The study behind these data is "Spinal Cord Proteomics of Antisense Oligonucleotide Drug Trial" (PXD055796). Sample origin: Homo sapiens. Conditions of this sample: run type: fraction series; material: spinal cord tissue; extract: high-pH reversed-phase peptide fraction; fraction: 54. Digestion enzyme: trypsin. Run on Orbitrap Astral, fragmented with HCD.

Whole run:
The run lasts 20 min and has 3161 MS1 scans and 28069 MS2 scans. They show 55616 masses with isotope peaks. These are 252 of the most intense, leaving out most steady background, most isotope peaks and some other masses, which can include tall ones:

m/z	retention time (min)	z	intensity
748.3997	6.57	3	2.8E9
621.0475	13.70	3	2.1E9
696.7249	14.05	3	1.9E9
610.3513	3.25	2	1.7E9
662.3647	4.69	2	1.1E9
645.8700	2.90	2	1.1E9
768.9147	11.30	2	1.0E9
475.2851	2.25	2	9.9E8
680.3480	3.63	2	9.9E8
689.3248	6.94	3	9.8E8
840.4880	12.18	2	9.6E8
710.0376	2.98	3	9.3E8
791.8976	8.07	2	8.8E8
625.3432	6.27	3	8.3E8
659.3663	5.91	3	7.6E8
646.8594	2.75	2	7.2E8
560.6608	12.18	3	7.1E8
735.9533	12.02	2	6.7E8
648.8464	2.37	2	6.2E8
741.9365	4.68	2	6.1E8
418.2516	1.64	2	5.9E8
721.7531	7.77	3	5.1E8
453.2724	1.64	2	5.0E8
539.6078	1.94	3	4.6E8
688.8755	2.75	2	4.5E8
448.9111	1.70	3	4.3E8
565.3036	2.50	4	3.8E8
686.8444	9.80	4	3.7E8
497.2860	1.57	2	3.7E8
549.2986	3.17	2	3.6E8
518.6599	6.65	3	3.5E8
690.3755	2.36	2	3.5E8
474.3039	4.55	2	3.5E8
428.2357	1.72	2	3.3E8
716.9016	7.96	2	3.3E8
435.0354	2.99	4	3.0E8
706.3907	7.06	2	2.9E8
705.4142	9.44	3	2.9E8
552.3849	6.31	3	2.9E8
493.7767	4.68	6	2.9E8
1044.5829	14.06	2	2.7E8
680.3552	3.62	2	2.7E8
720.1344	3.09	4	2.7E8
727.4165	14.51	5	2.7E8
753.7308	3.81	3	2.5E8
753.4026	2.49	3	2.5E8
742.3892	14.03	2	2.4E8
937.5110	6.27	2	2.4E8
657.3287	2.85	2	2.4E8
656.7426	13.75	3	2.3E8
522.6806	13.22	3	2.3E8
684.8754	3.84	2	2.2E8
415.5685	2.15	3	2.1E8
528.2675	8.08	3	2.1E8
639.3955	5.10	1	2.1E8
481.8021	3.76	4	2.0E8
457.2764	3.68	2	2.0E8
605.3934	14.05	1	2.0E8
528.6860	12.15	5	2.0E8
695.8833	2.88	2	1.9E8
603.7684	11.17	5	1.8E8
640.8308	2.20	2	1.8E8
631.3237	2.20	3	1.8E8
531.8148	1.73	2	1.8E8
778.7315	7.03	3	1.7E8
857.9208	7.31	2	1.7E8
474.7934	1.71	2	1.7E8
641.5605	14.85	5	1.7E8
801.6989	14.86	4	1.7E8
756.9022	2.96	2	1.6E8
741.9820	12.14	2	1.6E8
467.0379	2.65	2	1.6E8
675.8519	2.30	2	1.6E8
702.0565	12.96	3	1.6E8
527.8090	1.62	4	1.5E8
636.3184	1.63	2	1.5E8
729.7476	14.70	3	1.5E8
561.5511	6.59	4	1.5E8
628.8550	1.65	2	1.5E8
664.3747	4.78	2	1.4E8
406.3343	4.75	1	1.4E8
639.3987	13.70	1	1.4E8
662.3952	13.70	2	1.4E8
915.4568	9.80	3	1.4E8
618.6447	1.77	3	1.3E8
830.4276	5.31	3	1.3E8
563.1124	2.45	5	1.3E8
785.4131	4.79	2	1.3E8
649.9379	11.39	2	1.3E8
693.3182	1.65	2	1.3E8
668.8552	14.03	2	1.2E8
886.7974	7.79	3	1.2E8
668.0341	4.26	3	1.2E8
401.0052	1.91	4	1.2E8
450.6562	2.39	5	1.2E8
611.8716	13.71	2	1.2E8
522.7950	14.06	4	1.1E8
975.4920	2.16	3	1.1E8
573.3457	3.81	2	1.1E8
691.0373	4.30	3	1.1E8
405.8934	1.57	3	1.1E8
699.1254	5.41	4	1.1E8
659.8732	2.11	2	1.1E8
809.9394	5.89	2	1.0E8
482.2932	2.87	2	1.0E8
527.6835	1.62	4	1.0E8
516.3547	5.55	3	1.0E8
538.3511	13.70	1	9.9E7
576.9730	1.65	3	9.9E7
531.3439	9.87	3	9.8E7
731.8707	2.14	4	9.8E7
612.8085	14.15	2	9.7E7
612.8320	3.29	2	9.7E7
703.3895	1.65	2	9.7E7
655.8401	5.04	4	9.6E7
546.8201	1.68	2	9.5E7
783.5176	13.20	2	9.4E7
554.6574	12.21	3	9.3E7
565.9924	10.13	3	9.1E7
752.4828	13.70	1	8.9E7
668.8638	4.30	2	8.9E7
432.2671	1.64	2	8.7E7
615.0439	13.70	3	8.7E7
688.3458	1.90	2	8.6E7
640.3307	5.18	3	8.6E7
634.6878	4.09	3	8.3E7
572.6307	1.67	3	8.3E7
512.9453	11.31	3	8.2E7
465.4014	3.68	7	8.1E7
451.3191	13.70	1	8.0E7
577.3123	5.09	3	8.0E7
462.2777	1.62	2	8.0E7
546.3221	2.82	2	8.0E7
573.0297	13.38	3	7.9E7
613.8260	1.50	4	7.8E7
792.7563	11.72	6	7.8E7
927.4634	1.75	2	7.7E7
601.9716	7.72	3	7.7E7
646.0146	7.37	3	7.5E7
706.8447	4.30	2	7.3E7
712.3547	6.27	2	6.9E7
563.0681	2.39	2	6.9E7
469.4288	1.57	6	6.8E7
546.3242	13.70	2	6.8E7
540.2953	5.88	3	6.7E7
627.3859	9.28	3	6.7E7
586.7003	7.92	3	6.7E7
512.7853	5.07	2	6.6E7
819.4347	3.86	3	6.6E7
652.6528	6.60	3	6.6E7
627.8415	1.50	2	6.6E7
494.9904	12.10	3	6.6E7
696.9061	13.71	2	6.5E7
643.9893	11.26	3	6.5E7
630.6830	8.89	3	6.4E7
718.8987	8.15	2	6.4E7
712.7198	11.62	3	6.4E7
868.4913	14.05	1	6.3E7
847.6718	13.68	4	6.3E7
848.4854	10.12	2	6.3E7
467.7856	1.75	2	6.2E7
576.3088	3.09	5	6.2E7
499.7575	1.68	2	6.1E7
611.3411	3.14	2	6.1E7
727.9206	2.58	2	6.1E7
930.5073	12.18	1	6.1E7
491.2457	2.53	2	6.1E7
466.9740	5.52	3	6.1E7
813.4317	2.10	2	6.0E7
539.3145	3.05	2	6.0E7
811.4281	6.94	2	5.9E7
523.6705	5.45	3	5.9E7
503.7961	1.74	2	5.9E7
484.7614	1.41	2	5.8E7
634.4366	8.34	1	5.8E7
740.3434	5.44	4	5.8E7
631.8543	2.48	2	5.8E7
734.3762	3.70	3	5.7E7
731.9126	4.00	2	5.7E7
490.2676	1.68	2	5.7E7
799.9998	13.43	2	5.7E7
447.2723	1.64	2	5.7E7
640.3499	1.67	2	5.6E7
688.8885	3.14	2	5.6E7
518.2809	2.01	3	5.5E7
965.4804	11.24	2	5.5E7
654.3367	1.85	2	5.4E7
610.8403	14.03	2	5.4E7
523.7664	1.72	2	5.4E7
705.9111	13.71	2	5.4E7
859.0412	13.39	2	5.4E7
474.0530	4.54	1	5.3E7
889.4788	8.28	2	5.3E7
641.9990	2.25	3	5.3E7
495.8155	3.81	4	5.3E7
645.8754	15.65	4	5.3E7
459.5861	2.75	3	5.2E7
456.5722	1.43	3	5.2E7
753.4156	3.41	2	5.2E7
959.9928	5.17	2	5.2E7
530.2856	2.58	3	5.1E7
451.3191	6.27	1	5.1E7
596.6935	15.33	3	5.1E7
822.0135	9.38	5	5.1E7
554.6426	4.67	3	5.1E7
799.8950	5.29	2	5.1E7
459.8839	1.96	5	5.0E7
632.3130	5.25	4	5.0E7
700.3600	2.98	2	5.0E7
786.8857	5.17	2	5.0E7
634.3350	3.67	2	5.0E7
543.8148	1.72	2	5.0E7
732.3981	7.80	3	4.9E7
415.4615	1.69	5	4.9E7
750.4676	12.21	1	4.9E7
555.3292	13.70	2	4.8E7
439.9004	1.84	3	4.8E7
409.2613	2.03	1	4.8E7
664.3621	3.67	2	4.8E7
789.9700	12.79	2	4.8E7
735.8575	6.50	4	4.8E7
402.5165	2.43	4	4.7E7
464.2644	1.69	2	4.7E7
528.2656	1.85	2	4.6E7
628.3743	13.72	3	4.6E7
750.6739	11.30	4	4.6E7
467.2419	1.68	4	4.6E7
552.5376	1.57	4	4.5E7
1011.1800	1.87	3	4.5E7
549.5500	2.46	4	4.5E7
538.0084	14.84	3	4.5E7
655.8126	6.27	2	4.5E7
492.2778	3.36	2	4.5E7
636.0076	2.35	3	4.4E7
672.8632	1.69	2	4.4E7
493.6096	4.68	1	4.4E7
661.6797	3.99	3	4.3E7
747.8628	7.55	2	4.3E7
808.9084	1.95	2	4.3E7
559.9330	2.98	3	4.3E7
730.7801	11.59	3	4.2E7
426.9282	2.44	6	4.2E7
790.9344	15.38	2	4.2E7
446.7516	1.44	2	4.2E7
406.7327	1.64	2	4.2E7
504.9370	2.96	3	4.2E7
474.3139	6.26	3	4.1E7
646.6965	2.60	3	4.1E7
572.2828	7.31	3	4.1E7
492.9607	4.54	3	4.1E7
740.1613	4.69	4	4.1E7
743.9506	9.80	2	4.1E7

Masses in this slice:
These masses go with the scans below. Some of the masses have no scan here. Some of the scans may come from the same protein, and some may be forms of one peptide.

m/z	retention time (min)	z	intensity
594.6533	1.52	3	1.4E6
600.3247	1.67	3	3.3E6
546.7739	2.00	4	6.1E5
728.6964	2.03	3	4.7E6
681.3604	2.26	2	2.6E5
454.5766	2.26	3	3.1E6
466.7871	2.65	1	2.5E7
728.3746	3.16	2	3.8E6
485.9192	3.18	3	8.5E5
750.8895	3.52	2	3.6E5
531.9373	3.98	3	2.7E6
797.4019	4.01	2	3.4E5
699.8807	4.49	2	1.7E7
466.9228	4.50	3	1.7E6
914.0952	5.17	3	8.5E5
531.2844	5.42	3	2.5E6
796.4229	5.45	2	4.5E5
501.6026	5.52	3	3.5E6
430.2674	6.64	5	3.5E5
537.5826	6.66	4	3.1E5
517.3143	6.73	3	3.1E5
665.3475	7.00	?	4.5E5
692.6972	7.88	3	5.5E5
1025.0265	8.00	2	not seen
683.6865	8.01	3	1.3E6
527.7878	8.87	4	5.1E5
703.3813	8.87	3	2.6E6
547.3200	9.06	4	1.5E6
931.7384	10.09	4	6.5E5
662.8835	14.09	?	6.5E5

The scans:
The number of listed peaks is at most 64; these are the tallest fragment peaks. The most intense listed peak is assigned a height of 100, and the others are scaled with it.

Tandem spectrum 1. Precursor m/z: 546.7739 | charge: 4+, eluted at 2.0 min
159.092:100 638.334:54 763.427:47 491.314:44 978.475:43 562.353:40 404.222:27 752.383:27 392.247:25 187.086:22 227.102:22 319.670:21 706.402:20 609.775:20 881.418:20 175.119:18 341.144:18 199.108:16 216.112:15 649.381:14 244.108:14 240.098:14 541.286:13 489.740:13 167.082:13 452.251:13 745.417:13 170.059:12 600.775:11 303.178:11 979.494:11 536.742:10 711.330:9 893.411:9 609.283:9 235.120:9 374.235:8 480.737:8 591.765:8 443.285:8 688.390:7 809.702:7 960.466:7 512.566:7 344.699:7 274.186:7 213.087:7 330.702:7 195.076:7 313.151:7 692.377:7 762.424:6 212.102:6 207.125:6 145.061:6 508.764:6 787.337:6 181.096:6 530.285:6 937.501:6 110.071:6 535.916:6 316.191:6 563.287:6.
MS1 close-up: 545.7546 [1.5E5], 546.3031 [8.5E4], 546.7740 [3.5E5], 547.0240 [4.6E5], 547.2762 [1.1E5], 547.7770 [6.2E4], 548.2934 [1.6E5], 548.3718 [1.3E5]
Peak assignments:
175.119 y1 +R
303.178 y2 +Q
404.222 y3 +T
541.286 y4 +H
638.334 y5 +P
319.670 y5 2+
752.383 y6 +N
881.418 y7 +E
978.475 y8 +P
489.740 y8 2+
711.330 y11 2+ +WQE
512.566 y13 3+ +GG
392.247 b1 +(+304.21)-S
491.314 b2 +V
562.353 b3 +A
649.381 b4 +S
706.402 b5 +G
763.427 b6 +G
960.466 y8-H2O
480.737 y8-H2O 2+
609.283 y10-H2O 2+
609.775 y10-NH3 2+
688.390 b5-H2O
745.417 b6-H2O
145.061 internal SG
199.108 internal EP-CO
207.125 internal PH-CO
212.102 internal NP
216.112 internal GW-CO
227.102 internal EP
235.120 internal PH
244.108 internal GW
341.144 internal PEN
110.071 H immonium
159.092 W immonium
Suggested sequence: (+304.21)-SVASGGWQEPENPHTQR
Confidence: high, 99%
Lower-ranked matches: none found
Source protein: Dynactin subunit 4 (DCTN4, Q9UJW0)

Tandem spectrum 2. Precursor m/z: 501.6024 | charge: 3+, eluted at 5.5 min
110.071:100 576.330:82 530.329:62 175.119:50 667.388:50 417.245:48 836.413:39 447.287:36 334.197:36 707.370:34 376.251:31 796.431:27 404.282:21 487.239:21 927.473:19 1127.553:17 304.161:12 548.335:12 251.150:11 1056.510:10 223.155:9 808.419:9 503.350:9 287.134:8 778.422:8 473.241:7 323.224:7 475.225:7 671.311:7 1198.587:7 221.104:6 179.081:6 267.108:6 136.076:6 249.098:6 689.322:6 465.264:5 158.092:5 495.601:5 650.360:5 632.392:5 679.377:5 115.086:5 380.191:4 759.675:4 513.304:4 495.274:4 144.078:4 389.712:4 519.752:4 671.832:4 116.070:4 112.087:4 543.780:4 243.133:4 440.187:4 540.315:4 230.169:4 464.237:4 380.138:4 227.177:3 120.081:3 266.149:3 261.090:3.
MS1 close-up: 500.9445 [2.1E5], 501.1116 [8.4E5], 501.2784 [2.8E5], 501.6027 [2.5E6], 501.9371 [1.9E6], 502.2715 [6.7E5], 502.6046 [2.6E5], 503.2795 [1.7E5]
Peak assignments:
175.119 y1 +R
304.161 y2 +E
417.245 y3 +L
530.329 y4 +L
667.388 y5 +H
334.197 y5 2+
796.431 y6 +E
927.473 y7 +M
464.237 y7 2+
1056.510 y8 +E
1127.553 y9 +A
376.251 b1 +(+304.21)-A
447.287 b2 +A
576.330 b3 +E
707.370 b4 +M
836.413 b5 +E
487.239 b6 2+ +H
543.780 b7 2+ +L
158.092 y1-NH3
287.134 y2-NH3
513.304 y4-NH3
650.360 y5-NH3
778.422 y6-H2O
389.712 y6-H2O 2+
519.752 y8-H2O 2+
548.335 a3
679.377 a4
808.419 a5
495.601 prec-H2O 3+
223.155 internal HL-CO
243.133 internal LE
249.098 internal EH-H2O
251.150 internal HL
261.090 internal EM
267.108 internal EH
380.191 internal EHL
110.071 H immonium
112.087 R-NH3 immonium
Suggested sequence: (+304.21)-AAEMEHLLER
Confidence: high, 99%
Lower-ranked matches: none found
Source protein: E3 ubiquitin-protein ligase synoviolin (SYVN1, Q86TM6)

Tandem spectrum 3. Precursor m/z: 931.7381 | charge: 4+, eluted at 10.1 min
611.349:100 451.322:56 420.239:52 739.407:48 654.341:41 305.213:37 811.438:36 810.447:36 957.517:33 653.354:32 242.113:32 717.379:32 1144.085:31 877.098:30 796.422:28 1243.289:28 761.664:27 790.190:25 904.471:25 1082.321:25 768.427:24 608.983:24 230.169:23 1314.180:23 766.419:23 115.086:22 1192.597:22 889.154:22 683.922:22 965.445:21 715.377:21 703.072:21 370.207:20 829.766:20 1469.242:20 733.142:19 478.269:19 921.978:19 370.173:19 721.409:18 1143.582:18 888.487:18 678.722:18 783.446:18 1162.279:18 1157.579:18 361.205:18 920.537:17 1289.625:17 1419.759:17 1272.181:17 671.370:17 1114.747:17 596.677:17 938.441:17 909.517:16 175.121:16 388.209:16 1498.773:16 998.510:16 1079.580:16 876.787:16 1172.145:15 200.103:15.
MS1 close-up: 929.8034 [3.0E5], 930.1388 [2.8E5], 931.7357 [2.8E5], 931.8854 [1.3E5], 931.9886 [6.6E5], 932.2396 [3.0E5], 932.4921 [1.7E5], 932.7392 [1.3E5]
Peak assignments:
451.322 y1 +K(+304.21)
611.349 y2 +C(+57.02)
739.407 y3 +Q
370.207 y3 2+
909.517 y5 +VA
420.239 b1 +(+304.21)-D
654.341 b3 +AY
810.447 b4 +R
305.213 whole tag
Suggested sequence: (+304.21)-DAYRPTTDADK(+304.21)IEDEVTRQ(+0.98)VAQC(+57.02)K(+304.21) at M+1
Confidence: low, 45%
Lower-ranked matches: (+304.21)-DAYRPTTDADK(+304.21)IEDEVTRQVAQC(+57.02)K(+304.21) at M+2 [very low, 35%]; (+304.21)-DAYRPTTDADK(+304.21)IEDEVTRQVAQ(+0.98)C(+57.02)K(+304.21) at M+1 [very low, 5%]; none of these [very low, 15%]
The 1 Da shift has two readings: isotope or deamidation.
Source protein: Microtubule-actin cross-linking factor 1, isoforms 1/2/3/4/5 (MACF1, Q9UPN3)

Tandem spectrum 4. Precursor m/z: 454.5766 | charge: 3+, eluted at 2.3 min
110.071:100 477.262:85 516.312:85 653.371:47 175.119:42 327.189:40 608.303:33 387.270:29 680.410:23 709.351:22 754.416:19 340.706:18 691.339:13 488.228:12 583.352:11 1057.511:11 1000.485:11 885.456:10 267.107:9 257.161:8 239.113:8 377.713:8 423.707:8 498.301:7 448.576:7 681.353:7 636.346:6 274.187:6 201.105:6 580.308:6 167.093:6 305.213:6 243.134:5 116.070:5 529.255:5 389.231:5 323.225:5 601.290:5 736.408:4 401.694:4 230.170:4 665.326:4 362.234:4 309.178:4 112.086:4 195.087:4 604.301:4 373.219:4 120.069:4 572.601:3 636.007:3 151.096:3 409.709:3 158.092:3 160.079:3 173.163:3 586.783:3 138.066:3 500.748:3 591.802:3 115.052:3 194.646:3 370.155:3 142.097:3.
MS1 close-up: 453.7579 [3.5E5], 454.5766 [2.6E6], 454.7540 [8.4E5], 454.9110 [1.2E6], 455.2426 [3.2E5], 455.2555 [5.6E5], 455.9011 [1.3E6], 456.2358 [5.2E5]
Peak assignments:
175.119 y1 +R
274.187 y2 +V
387.270 y3 +L
516.312 y4 +E
653.371 y5 +H
327.189 y5 2+
754.416 y6 +T
377.713 y6 2+
885.456 y7 +M
1000.485 y8 +D
500.748 y8 2+
362.234 b1 +(+304.21)-G
477.262 b2 +D
608.303 b3 +M
709.351 b4 +T
423.707 b5 2+ +H
488.228 b6 2+ +E
158.092 y1-NH3
257.161 y2-NH3
498.301 y4-H2O
636.346 y5-NH3
736.408 y6-H2O
691.339 b4-H2O
580.308 a3
681.353 a4
448.576 prec-H2O 3+
239.113 internal TH
243.134 internal EL
267.107 internal HE
370.155 internal MTH
110.071 H immonium
112.086 R-NH3 immonium
305.213 whole tag
Suggested sequence: (+304.21)-GDMTHELVR
Confidence: high, 99%
Lower-ranked matches: none found
Source protein: Tensin-1 (TNS1, Q9HBL0)

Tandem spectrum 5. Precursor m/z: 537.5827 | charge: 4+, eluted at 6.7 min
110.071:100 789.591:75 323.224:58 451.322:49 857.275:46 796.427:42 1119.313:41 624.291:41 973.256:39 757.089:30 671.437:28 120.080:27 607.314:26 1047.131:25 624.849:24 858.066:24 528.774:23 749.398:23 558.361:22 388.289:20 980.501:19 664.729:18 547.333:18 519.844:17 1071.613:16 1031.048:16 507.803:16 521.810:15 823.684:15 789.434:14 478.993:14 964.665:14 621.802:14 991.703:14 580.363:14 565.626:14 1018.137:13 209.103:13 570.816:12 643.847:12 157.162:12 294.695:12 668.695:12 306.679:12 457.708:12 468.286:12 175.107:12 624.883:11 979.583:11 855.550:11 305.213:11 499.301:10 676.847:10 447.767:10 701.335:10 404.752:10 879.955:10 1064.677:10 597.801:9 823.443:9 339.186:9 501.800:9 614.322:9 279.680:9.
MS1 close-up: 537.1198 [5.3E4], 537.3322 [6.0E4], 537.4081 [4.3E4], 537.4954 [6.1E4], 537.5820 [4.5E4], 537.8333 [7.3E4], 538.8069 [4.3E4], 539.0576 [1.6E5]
Peak assignments:
451.322 y1 +K(+304.21)
294.695 y2 2+ +H
558.361 b3 +(+304.21)-GPV
671.437 b4 +L
404.752 b5 2+ +H
110.071 H immonium
120.080 F immonium
305.213 whole tag
Suggested sequence: (+304.21)-GPVLHIVVVGFHHK(+304.21)
Confidence: fairly high, 90%
Lower-ranked matches: none found
Source protein: Late secretory pathway protein AVL9 homolog (AVL9, Q8NBF6)

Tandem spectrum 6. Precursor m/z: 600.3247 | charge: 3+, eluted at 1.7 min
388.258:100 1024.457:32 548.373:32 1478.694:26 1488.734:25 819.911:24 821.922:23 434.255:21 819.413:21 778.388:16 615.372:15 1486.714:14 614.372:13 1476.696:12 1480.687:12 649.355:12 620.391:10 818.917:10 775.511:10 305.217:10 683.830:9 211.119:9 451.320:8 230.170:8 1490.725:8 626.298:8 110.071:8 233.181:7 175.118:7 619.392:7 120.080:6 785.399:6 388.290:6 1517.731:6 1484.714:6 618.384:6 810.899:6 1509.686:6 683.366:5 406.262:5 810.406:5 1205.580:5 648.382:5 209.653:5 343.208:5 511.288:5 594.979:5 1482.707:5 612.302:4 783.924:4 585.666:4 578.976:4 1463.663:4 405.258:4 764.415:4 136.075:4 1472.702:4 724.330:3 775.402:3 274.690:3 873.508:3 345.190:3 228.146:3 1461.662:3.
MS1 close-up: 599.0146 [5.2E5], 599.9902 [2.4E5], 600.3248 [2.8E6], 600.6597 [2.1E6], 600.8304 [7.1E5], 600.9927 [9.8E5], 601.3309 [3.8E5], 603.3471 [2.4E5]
Peak assignments:
451.320 y1 +K(+304.21)
548.373 y2 +P
274.690 y2 2+
775.511 y4 +AR
388.258 y4 2+
511.288 y6 2+ +MD
683.366 y9 2+ +SQE
434.255 b1 +(+304.21)-E
649.355 b3 +SQ
778.388 b4 +E
1024.457 b6 +MD
626.298 b8 2+ +AR
873.508 y5-NH3
406.262 a1
Suggested sequence: (+304.21)-ESQEMDARPK(+304.21)
Confidence: high, 99%
Lower-ranked matches: none found
Source protein: Adaptin ear-binding coat-associated protein 1 (NECAP1, Q8NC96)

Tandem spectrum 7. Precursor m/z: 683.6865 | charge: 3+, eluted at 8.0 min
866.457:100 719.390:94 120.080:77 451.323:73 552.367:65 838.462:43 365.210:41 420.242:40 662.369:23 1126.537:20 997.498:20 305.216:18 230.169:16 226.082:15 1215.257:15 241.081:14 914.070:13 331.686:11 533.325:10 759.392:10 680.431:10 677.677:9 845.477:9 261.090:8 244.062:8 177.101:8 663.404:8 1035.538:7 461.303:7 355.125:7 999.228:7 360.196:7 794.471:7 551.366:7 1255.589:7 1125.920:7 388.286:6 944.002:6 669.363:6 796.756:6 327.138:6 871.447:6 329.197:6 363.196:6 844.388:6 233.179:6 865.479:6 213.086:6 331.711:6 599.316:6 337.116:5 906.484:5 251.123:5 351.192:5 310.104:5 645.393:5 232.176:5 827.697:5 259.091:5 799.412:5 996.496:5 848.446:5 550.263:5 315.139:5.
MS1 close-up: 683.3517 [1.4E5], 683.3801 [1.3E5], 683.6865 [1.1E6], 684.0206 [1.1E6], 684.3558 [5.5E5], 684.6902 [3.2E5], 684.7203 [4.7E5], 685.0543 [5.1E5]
Peak assignments:
451.323 y1 +K(+304.21)
552.367 y2 +T
680.431 y3 +Q
794.471 y4 +N
420.242 b1 +(+304.21)-D
533.325 b2 +I
662.369 b3 +E
719.390 b4 +G
866.457 b5 +F
997.498 b6 +M
1126.537 b7 +E
1255.589 b8 +E
663.404 y3-NH3
331.711 y3-H2O 2+
906.484 y5-NH3
1035.538 y6-NH3
848.446 b5-H2O
838.462 a5
677.677 prec-H2O 3+
241.081 internal EE-H2O
259.091 internal EE
261.090 internal ME
120.080 F immonium
305.216 whole tag
Suggested sequence: (+304.21)-DIEGFMEENQTK(+304.21)
Confidence: high, 99%
Lower-ranked matches: none found
Source protein: Microtubule-actin cross-linking factor 1, isoforms 1/2/3/4/5 (MACF1, Q9UPN3)

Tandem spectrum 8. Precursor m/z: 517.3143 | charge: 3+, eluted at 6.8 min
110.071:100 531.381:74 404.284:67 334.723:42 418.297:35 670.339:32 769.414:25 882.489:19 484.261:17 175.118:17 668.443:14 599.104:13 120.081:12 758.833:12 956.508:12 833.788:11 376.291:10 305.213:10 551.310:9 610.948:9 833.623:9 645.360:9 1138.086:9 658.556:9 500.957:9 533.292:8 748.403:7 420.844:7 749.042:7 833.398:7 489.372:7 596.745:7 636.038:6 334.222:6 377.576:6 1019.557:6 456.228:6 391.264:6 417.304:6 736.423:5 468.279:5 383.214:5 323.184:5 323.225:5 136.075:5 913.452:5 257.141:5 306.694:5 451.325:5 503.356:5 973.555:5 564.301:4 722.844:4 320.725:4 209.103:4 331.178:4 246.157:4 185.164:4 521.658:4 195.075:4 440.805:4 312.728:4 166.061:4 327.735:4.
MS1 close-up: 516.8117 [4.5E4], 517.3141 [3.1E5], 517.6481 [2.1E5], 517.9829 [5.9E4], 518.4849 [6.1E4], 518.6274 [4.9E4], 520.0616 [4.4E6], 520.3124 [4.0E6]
Peak assignments:
175.118 y1 +R
246.157 y2 +A
383.214 y3 +H
484.261 y4 +T
670.339 y5 +W
769.414 y6 +V
882.489 y7 +L
1019.557 y8 +H
418.297 b1 +(+304.21)-L
531.381 b2 +L
668.443 b3 +H
334.723 b3 2+
391.264 b4 2+ +L
440.805 b5 2+ +V
209.103 internal HA
110.071 H immonium
305.213 whole tag
Suggested sequence: (+304.21)-LLHLVWTHAR
Confidence: high, 99%
Lower-ranked matches: none found
Source protein: Ubiquitin carboxyl-terminal hydrolase 22 (USP22, Q9UPT9)

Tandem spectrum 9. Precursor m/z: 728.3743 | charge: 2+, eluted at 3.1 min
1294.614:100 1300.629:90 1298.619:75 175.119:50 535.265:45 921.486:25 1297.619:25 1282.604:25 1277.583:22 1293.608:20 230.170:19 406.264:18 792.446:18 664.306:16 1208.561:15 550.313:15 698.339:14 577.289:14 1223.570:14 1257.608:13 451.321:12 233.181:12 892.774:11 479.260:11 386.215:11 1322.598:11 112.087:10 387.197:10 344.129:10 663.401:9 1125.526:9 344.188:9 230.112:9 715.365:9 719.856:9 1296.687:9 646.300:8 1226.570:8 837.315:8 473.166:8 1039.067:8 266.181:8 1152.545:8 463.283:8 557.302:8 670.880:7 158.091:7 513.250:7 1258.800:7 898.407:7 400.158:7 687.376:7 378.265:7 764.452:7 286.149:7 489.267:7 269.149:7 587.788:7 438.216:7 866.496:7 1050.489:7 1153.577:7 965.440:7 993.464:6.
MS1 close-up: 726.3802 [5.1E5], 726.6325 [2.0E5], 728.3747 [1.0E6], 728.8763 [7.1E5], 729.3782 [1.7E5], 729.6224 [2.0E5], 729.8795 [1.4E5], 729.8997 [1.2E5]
Peak assignments:
175.119 y1 +R
535.265 y4 +MTQ
664.306 y5 +E
993.464 y8 +SLE
1050.489 y9 +G
406.264 b1 +(+304.21)-T
463.283 b2 +G
550.313 b3 +S
663.401 b4 +L
792.446 b5 +E
921.486 b6 +E
1153.577 b8 +MT
158.091 y1-NH3
286.149 y2-NH3
386.215 y3-H2O
387.197 y3-NH3
646.300 y5-H2O
378.265 a1
764.452 a5
719.856 prec-NH3 2+
112.087 R-NH3 immonium
Suggested sequence: (+304.21)-TGSLEEMTQR
Confidence: high, 99%
Lower-ranked matches: none found
Source protein: Microtubule-actin cross-linking factor 1, isoforms 1/2/3/4/5 (MACF1, Q9UPN3)

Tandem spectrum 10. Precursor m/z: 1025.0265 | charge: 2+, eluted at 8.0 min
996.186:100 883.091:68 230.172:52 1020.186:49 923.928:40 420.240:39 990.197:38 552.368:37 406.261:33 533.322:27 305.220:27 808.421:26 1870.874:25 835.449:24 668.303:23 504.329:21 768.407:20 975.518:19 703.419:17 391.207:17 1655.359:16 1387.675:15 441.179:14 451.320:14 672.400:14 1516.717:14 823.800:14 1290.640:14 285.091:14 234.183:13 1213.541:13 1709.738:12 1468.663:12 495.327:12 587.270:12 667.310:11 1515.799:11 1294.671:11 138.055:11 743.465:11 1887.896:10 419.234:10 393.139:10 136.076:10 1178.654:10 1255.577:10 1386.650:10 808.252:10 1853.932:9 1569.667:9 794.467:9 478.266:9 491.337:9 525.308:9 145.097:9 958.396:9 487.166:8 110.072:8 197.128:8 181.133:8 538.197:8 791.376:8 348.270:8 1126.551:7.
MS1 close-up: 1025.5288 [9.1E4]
The same neutral mass as scan 7, at another charge and at about the same time. Recurring here: scan 7's b1, b2, b7, b8, y1, y2 and y4.
Peak assignments:
451.320 y1 +K(+304.21)
552.368 y2 +T
794.467 y4 +NQ
1387.675 y9
1516.717 y10 +E
420.240 b1 +(+304.21)-D
533.322 b2 +I
1126.551 b7
1255.577 b8 +E
Suggested sequence: (+304.21)-DIEGFMEENQTK(+304.21)
Confidence: fairly high, 90%
Lower-ranked matches: none found
Source protein: Microtubule-actin cross-linking factor 1, isoforms 1/2/3/4/5 (MACF1, Q9UPN3)

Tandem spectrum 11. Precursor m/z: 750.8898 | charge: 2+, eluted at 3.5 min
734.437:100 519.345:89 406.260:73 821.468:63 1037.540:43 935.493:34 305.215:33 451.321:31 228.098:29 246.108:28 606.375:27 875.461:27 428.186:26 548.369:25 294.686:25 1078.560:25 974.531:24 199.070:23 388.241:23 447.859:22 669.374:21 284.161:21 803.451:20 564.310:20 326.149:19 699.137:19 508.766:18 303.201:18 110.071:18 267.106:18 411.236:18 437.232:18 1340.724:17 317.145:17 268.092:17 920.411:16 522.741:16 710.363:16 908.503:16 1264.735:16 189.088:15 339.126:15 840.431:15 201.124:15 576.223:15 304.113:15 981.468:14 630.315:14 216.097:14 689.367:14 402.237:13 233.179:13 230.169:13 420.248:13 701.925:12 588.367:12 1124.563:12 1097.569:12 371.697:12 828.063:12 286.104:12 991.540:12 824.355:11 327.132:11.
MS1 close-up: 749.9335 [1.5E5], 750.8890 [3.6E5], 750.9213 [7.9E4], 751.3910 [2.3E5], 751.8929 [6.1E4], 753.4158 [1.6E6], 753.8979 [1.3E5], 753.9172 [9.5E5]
Peak assignments:
406.260 b1 +(+304.21)-T
519.345 b2 +L
606.375 b3 +S
734.437 b4 +Q
821.468 b5 +S
908.503 b6 +S
1037.540 b7 +E
1124.563 b8 +S
201.124 y2-H2O
588.367 b3-H2O
803.451 b5-H2O
228.098 internal SGT-H2O
246.108 internal SGT
286.104 internal SSE-H2O
304.113 internal SSE
305.215 whole tag
Suggested sequence: (+304.21)-TLSQSSESGTLS
Confidence: high, 99%
Lower-ranked matches: none found
Source protein: Protein NDRG2 (NDRG2, Q9UN36)

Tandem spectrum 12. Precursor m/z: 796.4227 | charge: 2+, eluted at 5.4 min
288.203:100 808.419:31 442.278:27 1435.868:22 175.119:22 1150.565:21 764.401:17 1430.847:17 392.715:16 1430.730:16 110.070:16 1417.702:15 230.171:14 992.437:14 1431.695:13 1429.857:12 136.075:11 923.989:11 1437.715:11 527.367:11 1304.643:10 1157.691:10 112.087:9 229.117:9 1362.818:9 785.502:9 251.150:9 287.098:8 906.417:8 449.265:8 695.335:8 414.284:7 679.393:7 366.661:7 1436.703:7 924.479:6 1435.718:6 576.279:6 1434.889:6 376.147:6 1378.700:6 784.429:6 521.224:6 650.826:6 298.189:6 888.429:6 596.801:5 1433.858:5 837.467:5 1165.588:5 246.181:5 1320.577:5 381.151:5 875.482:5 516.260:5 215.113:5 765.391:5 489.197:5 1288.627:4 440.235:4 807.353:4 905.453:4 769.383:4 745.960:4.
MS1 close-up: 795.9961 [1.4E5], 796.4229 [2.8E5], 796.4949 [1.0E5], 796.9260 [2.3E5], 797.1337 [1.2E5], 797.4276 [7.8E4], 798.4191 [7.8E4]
Peak assignments:
175.119 y1 +R
288.203 y2 +L
695.335 y5 +YED
808.419 y6 +L
1150.565 y9 +IND
442.278 b1 +(+304.21)-H
784.429 b4 +IND
449.265 b5 2+ +L
1304.643 b8 +YED
906.417 y7-NH3
527.367 a2
229.117 internal DL
521.224 internal DLYE
110.070 H immonium
112.087 R-NH3 immonium
136.075 Y immonium
Suggested sequence: (+304.21)-HINDLYEDLR
Confidence: high, 98%
Lower-ranked matches: none found
Source protein: Microtubule-actin cross-linking factor 1, isoforms 1/2/3/4/5 (MACF1, Q9UPN3)

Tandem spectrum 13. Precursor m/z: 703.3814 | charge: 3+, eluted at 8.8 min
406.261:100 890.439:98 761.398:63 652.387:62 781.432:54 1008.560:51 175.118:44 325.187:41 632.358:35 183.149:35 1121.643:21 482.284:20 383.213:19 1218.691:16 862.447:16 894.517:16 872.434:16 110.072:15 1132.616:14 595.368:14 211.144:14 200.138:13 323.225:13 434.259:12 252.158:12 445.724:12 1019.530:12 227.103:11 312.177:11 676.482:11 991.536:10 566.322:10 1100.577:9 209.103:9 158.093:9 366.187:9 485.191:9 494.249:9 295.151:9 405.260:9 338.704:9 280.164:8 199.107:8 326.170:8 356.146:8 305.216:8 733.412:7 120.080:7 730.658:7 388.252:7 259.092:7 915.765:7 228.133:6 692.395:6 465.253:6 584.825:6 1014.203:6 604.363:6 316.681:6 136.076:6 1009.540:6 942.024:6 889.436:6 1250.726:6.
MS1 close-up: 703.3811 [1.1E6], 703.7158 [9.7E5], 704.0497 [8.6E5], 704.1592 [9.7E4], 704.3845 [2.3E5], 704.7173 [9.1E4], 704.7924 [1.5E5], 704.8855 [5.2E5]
Peak assignments:
175.118 y1 +R
312.177 y2 +H
383.213 y3 +A
482.284 y4 +V
595.368 y5 +L
652.387 y6 +G
781.432 y7 +E
894.517 y8 +L
1008.560 y9 +N
1121.643 y10 +L
1218.691 y11 +P
406.261 b1 +(+304.21)-T
632.358 b3 +PE
761.398 b4 +E
890.439 b5 +E
1100.577 b7 +PL
158.093 y1-NH3
295.151 y2-NH3
366.187 y3-NH3
465.253 y4-NH3
991.536 y9-NH3
872.434 b5-H2O
604.363 a3
862.447 a5
183.149 internal PL-CO
199.107 internal PE-CO
200.138 internal LN-CO
209.103 internal AH
211.144 internal PL
227.103 internal PE
228.133 internal LN
259.092 internal EE
325.187 internal PLN
356.146 internal PEE
110.072 H immonium
305.216 whole tag
Suggested sequence: (+304.21)-TPEEEPLNLEGLVAHR
Confidence: high, 99%
Lower-ranked matches: none found
Source protein: Tensin-1 (TNS1, Q9HBL0)

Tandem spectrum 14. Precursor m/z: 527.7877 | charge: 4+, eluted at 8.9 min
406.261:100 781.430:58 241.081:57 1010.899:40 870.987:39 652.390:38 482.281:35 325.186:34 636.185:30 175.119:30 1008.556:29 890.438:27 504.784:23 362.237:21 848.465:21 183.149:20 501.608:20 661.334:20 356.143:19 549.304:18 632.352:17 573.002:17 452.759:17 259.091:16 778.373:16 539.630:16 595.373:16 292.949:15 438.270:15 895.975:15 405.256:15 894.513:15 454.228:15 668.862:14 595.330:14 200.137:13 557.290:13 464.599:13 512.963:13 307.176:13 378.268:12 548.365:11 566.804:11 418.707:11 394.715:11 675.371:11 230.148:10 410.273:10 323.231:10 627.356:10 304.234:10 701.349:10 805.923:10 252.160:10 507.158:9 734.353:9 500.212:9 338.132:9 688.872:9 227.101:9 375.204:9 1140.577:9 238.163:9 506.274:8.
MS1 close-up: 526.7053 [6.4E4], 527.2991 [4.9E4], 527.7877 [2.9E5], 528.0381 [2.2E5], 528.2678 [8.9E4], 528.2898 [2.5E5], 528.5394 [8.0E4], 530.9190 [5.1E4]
The same neutral mass as scan 13, in a different charge state and at about the same time. The peaks in common include that scan's b5, y1, y4, y5, y6, y7, y8 and y9.
Peak assignments:
175.119 y1 +R
482.281 y4 +VAH
595.373 y5 +L
652.390 y6 +G
781.430 y7 +E
894.513 y8 +L
1008.556 y9 +N
504.784 y9 2+
406.261 b1 +(+304.21)-T
632.352 b3 +PE
890.438 b5 +EE
378.268 a1
325.186 internal PLN
338.132 internal PEE-H2O
356.143 internal PEE
438.270 internal PLNL
454.228 internal EPLN
Suggested sequence: (+304.21)-TPEEEPLNLEGLVAHR
Confidence: high, 99%
Lower-ranked matches: none found
Source protein: Tensin-1 (TNS1, Q9HBL0)

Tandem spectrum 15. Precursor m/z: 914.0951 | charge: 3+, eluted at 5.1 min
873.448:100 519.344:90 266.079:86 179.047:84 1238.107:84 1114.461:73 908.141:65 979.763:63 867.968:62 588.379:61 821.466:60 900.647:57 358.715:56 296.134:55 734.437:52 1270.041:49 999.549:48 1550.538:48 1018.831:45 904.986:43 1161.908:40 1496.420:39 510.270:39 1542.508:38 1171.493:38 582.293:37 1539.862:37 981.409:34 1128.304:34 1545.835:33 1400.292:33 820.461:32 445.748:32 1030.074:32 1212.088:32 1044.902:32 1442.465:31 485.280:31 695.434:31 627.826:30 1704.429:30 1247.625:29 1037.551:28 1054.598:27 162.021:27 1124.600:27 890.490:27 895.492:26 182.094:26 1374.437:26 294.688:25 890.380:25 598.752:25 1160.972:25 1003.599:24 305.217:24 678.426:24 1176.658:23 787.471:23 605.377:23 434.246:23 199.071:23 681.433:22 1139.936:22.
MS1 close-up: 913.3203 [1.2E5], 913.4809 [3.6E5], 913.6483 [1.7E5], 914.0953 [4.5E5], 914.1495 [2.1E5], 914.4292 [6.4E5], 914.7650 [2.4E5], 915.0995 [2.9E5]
Relative to scan 11, this peptide measures about 1239.50 Da heavier. The peaks in common include that scan's b2, b4, b5 and b7.
Peak assignments:
179.047 y1 +C(+57.02)
266.079 y2 +S
1114.461 y10
1171.493 y11 +G
519.344 b2 +(+304.21)-TL
734.437 b4 +SQ
821.466 b5 +S
1037.551 b7 +SE
1238.107 b22 2+
890.490 b6-H2O
296.134 internal GHT
Suggested sequence: (+304.21)-TLSQSSESGTLSSGPPGHTMEVSC(+57.02)
Confidence: fairly high, 90%
Lower-ranked matches: none found
Source protein: Protein NDRG2 (NDRG2, Q9UN36)

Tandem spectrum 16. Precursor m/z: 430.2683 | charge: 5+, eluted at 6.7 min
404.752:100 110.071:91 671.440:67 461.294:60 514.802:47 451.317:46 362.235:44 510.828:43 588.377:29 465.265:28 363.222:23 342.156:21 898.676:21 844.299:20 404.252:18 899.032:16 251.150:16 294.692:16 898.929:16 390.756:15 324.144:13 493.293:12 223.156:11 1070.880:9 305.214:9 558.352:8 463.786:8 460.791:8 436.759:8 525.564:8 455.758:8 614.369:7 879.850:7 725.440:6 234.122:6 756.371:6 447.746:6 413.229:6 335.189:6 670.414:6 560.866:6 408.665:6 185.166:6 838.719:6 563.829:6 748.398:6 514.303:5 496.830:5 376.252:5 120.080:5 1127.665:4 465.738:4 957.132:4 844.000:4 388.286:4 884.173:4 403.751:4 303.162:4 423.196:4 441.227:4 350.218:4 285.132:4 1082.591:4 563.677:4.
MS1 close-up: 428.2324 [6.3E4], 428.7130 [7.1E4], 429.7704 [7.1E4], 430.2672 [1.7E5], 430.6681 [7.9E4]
Same neutral mass as scan 5, at another charge and at about the same time. Shared peaks include that scan's b3, b4, b5 2+, y1 and y2 2+.
Peak assignments:
451.317 y1 +K(+304.21)
588.377 y2 +H
294.692 y2 2+
725.440 y3 +H
363.222 y3 2+
436.759 y4 2+ +F
465.265 y5 2+ +G
514.802 y6 2+ +V
1127.665 y7 +V
670.414 y9 2+ +IV
563.677 y12 3+ +VLH
362.235 b1 +(+304.21)-G
558.352 b3 +PV
671.440 b4 +L
404.752 b5 2+ +H
461.294 b6 2+ +I
510.828 b7 2+ +V
223.156 internal LH-CO
251.150 internal LH
285.132 internal FH
342.156 internal GFH
350.218 internal VLH
110.071 H immonium
120.080 F immonium
305.214 whole tag
Suggested sequence: (+304.21)-GPVLHIVVVGFHHK(+304.21)
Confidence: high, 99%
Lower-ranked matches: none found
Source protein: Late secretory pathway protein AVL9 homolog (AVL9, Q8NBF6)

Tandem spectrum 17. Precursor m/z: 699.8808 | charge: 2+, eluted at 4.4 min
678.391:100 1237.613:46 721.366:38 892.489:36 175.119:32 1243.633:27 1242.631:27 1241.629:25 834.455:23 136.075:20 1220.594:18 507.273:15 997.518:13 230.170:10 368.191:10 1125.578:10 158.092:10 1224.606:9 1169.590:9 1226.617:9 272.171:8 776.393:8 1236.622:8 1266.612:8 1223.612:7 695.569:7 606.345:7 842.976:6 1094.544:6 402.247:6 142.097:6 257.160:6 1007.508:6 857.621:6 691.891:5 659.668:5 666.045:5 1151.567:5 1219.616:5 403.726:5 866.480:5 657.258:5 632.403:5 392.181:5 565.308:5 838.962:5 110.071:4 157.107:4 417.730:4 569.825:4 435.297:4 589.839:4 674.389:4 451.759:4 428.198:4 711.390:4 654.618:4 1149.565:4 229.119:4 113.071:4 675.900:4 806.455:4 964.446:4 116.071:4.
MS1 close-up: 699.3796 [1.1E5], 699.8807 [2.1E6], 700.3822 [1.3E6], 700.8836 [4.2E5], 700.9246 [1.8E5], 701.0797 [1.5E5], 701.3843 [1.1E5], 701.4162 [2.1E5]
Peak assignments:
175.119 y1 +R
402.247 y3 +QV
565.308 y4 +Y
678.391 y5 +L
892.489 y7 +VD
1007.508 y8 +D
507.273 b2 +(+304.21)-SD
606.345 b3 +V
721.366 b4 +D
834.455 b5 +L
997.518 b6 +Y
1125.578 b7 +Q
157.107 y1-H2O
158.092 y1-NH3
257.160 y2-NH3
776.393 y6-NH3
806.455 a5
229.119 internal DL
392.181 internal DLY
136.075 Y immonium
Suggested sequence: (+304.21)-SDVDLYQVR
Confidence: high, 99%
Lower-ranked matches: none found
Source protein: 26S proteasome non-ATPase regulatory subunit 9 (PSMD9, O00233)

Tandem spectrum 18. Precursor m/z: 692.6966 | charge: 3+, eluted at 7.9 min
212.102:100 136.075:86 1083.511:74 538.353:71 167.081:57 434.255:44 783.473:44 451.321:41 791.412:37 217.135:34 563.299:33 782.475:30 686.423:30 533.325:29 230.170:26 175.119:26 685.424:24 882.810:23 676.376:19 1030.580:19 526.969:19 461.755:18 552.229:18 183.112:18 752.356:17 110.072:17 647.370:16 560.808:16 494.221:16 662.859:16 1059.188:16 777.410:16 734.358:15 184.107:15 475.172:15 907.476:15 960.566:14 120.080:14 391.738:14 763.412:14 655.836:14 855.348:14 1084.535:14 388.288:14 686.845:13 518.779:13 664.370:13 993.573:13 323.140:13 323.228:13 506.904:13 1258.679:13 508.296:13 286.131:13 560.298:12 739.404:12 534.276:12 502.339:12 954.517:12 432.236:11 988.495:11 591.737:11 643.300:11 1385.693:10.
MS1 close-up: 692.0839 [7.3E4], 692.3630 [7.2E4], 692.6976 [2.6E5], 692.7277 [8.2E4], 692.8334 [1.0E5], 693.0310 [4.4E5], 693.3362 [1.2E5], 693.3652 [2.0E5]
Peak assignments:
451.321 y1 +K(+304.21)
538.353 y2 +S
685.424 y3 +F
782.475 y4 +P
391.738 y4 2+
993.573 y6 +PN
434.255 b1 +(+304.21)-E
563.299 b2 +E
791.412 b4 +EV
1083.511 b6 +YE
763.412 a4
120.080 F immonium
136.075 Y immonium
Suggested sequence: (+304.21)-EEEVYEPNPFSK(+304.21)
Confidence: high, 99%
Lower-ranked matches: none found
Source protein: Muscular LMNA-interacting protein (MLIP, Q5VWP3)

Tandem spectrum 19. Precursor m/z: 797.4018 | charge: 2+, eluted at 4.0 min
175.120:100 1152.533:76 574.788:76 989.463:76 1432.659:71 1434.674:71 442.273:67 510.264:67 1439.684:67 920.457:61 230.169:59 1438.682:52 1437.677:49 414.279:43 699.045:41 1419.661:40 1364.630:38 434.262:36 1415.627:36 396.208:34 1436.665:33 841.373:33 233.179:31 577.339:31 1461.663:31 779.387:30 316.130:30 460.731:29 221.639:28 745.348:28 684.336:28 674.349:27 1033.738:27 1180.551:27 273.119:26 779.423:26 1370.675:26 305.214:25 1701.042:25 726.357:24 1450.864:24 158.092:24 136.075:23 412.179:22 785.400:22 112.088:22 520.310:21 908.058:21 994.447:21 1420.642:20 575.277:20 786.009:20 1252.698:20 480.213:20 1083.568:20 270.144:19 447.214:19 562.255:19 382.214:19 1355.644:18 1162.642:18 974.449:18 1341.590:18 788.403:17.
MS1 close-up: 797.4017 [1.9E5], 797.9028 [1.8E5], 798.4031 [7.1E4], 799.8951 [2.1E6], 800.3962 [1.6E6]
Peak assignments:
175.120 y1 +R
575.277 y5
674.349 y6 +V
989.463 y8 +WE
1152.533 y9 +Y
442.273 b1 +(+304.21)-H
920.457 b4 +YWE
510.264 b5 2+ +V
574.788 b6 2+ +E
1419.661 b9 +VGD
158.092 y1-NH3
273.119 y2-NH3
414.279 a1
577.339 a2
788.403 prec-H2O 2+
112.088 R-NH3 immonium
136.075 Y immonium
305.214 whole tag
Suggested sequence: (+304.21)-HYWEVEVGDR
Confidence: high, 99%
Lower-ranked matches: none found
Source protein: Butyrophilin subfamily 3 member A3 (BTN3A3, O00478) (or a close relative)

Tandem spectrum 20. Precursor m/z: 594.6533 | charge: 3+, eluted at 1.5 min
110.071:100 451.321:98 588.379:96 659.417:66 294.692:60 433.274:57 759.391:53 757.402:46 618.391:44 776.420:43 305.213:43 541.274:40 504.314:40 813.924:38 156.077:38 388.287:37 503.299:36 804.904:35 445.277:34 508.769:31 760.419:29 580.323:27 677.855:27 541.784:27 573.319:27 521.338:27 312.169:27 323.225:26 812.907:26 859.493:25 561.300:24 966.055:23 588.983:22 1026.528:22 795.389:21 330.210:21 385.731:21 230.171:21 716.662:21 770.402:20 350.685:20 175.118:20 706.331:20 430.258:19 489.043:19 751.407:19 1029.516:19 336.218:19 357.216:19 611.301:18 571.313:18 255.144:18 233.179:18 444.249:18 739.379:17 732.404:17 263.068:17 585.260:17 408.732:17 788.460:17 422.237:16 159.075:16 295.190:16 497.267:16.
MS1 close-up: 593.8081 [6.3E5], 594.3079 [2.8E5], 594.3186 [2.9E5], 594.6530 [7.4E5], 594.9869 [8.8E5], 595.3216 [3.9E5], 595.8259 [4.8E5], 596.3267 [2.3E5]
Peak assignments:
451.321 y1 +K(+304.21)
588.379 y2 +H
294.692 y2 2+
659.417 y3 +A
330.210 y3 2+
788.460 y4 +E
859.493 y5 +A
430.258 y5 2+
776.420 b4
385.731 y4-H2O 2+
759.391 b4-NH3
573.319 prec-CH4SO 3+
588.983 prec-NH3 3+
110.071 H immonium
305.213 whole tag
Suggested sequence: (+304.21)-Q(+0.98)ARDM(+15.99)AEAHK(+304.21)
Confidence: fairly high, 85%
Lower-ranked matches: none of these [very low, 15%]
Source protein: 26S proteasome non-ATPase regulatory subunit 9 (PSMD9, O00233)

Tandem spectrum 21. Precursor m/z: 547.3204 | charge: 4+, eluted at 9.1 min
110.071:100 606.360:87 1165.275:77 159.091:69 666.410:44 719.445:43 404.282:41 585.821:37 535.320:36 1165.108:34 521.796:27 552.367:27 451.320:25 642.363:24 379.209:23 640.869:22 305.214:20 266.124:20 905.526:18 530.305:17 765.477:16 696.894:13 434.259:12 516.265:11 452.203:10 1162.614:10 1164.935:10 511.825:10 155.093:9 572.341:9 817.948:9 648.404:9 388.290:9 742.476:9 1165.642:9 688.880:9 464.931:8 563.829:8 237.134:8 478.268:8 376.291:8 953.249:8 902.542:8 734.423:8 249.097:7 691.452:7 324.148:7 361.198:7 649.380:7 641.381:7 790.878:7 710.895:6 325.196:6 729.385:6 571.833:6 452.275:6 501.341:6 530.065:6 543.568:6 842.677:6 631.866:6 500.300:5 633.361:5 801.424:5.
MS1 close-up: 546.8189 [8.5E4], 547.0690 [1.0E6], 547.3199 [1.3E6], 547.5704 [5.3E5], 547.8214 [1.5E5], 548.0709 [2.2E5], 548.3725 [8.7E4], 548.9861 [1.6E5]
Peak assignments:
451.320 y1 +K(+304.21)
552.367 y2 +T
666.410 y3 +N
765.477 y4 +V
902.542 y5 +H
572.341 y7 2+ +QL
640.869 y8 2+ +H
404.282 b1 +(+304.21)-V
535.320 b2 +M
606.360 b3 +A
719.445 b4 +L
905.526 b5 +W
521.796 b6 2+ +H
585.821 b7 2+ +Q
642.363 b8 2+ +L
710.895 b9 2+ +H
648.404 y3-H2O
649.380 y3-NH3
325.196 y3-NH3 2+
563.829 y7-NH3 2+
631.866 y8-H2O 2+
633.361 b8-H2O 2+
376.291 a1
691.452 a4
237.134 internal HV
266.124 internal HQ
324.148 internal WH
379.209 internal HQL
452.203 internal WHQ
516.265 internal HQLH
110.071 H immonium
159.091 W immonium
305.214 whole tag
Suggested sequence: (+304.21)-VMALWHQLHVNTK(+304.21) at M+1
Confidence: high, 99%
Lower-ranked matches: none found
Source protein: Microtubule-actin cross-linking factor 1, isoforms 1/2/3/4/5 (MACF1, Q9UPN3)

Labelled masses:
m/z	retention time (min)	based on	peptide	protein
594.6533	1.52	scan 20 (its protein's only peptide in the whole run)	(+304.21)-Q(+0.98)ARDM(+15.99)AEAHK(+304.21)	PSMD9 (rests on one peptide)
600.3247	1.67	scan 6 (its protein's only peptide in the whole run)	(+304.21)-ESQEMDARPK(+304.21)	NECAP1 (rests on one peptide)
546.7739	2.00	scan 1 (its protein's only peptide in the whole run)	(+304.21)-SVASGGWQEPENPHTQR	DCTN4 (rests on one peptide)
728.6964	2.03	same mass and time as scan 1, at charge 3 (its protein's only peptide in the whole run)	(+304.21)-SVASGGWQEPENPHTQR	DCTN4 (rests on one peptide)
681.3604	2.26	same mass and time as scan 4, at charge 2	(+304.21)-GDMTHELVR	TNS1
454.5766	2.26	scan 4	(+304.21)-GDMTHELVR	TNS1
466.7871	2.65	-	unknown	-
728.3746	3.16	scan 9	(+304.21)-TGSLEEMTQR	MACF1
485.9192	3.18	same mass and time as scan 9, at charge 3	(+304.21)-TGSLEEMTQR	MACF1
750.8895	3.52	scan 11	(+304.21)-TLSQSSESGTLS	NDRG2
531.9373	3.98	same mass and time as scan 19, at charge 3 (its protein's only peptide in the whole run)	(+304.21)-HYWEVEVGDR	BTN3A3 (or a close relative) (rests on one peptide)
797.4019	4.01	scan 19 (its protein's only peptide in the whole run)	(+304.21)-HYWEVEVGDR	BTN3A3 (or a close relative) (rests on one peptide)
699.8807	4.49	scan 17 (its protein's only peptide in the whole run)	(+304.21)-SDVDLYQVR	PSMD9 (rests on one peptide)
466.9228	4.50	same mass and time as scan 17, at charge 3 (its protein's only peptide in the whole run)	(+304.21)-SDVDLYQVR	PSMD9 (rests on one peptide)
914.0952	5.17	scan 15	(+304.21)-TLSQSSESGTLSSGPPGHTMEVSC(+57.02)	NDRG2
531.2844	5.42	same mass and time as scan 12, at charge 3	(+304.21)-HINDLYEDLR	MACF1
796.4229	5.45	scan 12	(+304.21)-HINDLYEDLR	MACF1
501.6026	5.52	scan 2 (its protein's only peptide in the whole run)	(+304.21)-AAEMEHLLER	SYVN1 (rests on one peptide)
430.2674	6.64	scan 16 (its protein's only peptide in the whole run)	(+304.21)-GPVLHIVVVGFHHK(+304.21)	AVL9 (rests on one peptide)
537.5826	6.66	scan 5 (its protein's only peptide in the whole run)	(+304.21)-GPVLHIVVVGFHHK(+304.21)	AVL9 (rests on one peptide)
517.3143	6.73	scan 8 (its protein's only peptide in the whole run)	(+304.21)-LLHLVWTHAR	USP22 (rests on one peptide)
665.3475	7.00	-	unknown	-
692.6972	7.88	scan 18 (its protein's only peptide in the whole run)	(+304.21)-EEEVYEPNPFSK(+304.21)	MLIP (rests on one peptide)
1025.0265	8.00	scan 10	(+304.21)-DIEGFMEENQTK(+304.21)	MACF1
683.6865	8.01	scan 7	(+304.21)-DIEGFMEENQTK(+304.21)	MACF1
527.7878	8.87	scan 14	(+304.21)-TPEEEPLNLEGLVAHR	TNS1
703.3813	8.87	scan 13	(+304.21)-TPEEEPLNLEGLVAHR	TNS1
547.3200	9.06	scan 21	(+304.21)-VMALWHQLHVNTK(+304.21) at M+1	MACF1
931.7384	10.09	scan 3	(+304.21)-DAYRPTTDADK(+304.21)IEDEVTRQ(+0.98)VAQC(+57.02)K(+304.21) at M+1 (uncertain)	MACF1
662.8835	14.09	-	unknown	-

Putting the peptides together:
- Scans 3, 7, 9, 10, 12 and 21: 5 peptides of Microtubule-actin cross-linking factor 1, isoforms 1/2/3/4/5 (MACF1, Q9UPN3). These scans cover residues 98-107, 943-955, 3679-3690, 5007-5016 and 7111-7134 of its 7388 residues.
- Scans 4, 13 and 14: 2 peptides of Tensin-1 (TNS1, Q9HBL0). These scans cover residues 985-1000 and 1621-1629 of its 1839 residues.
- Scans 11 and 15: 2 peptides of Protein NDRG2 (NDRG2, Q9UN36). These scans cover residues 348-371 of its 371 residues.
- Scans 17 and 20: 2 peptides of 26S proteasome non-ATPase regulatory subunit 9 (PSMD9, O00233). These scans cover residues 65-73 and 108-117 of its 223 residues.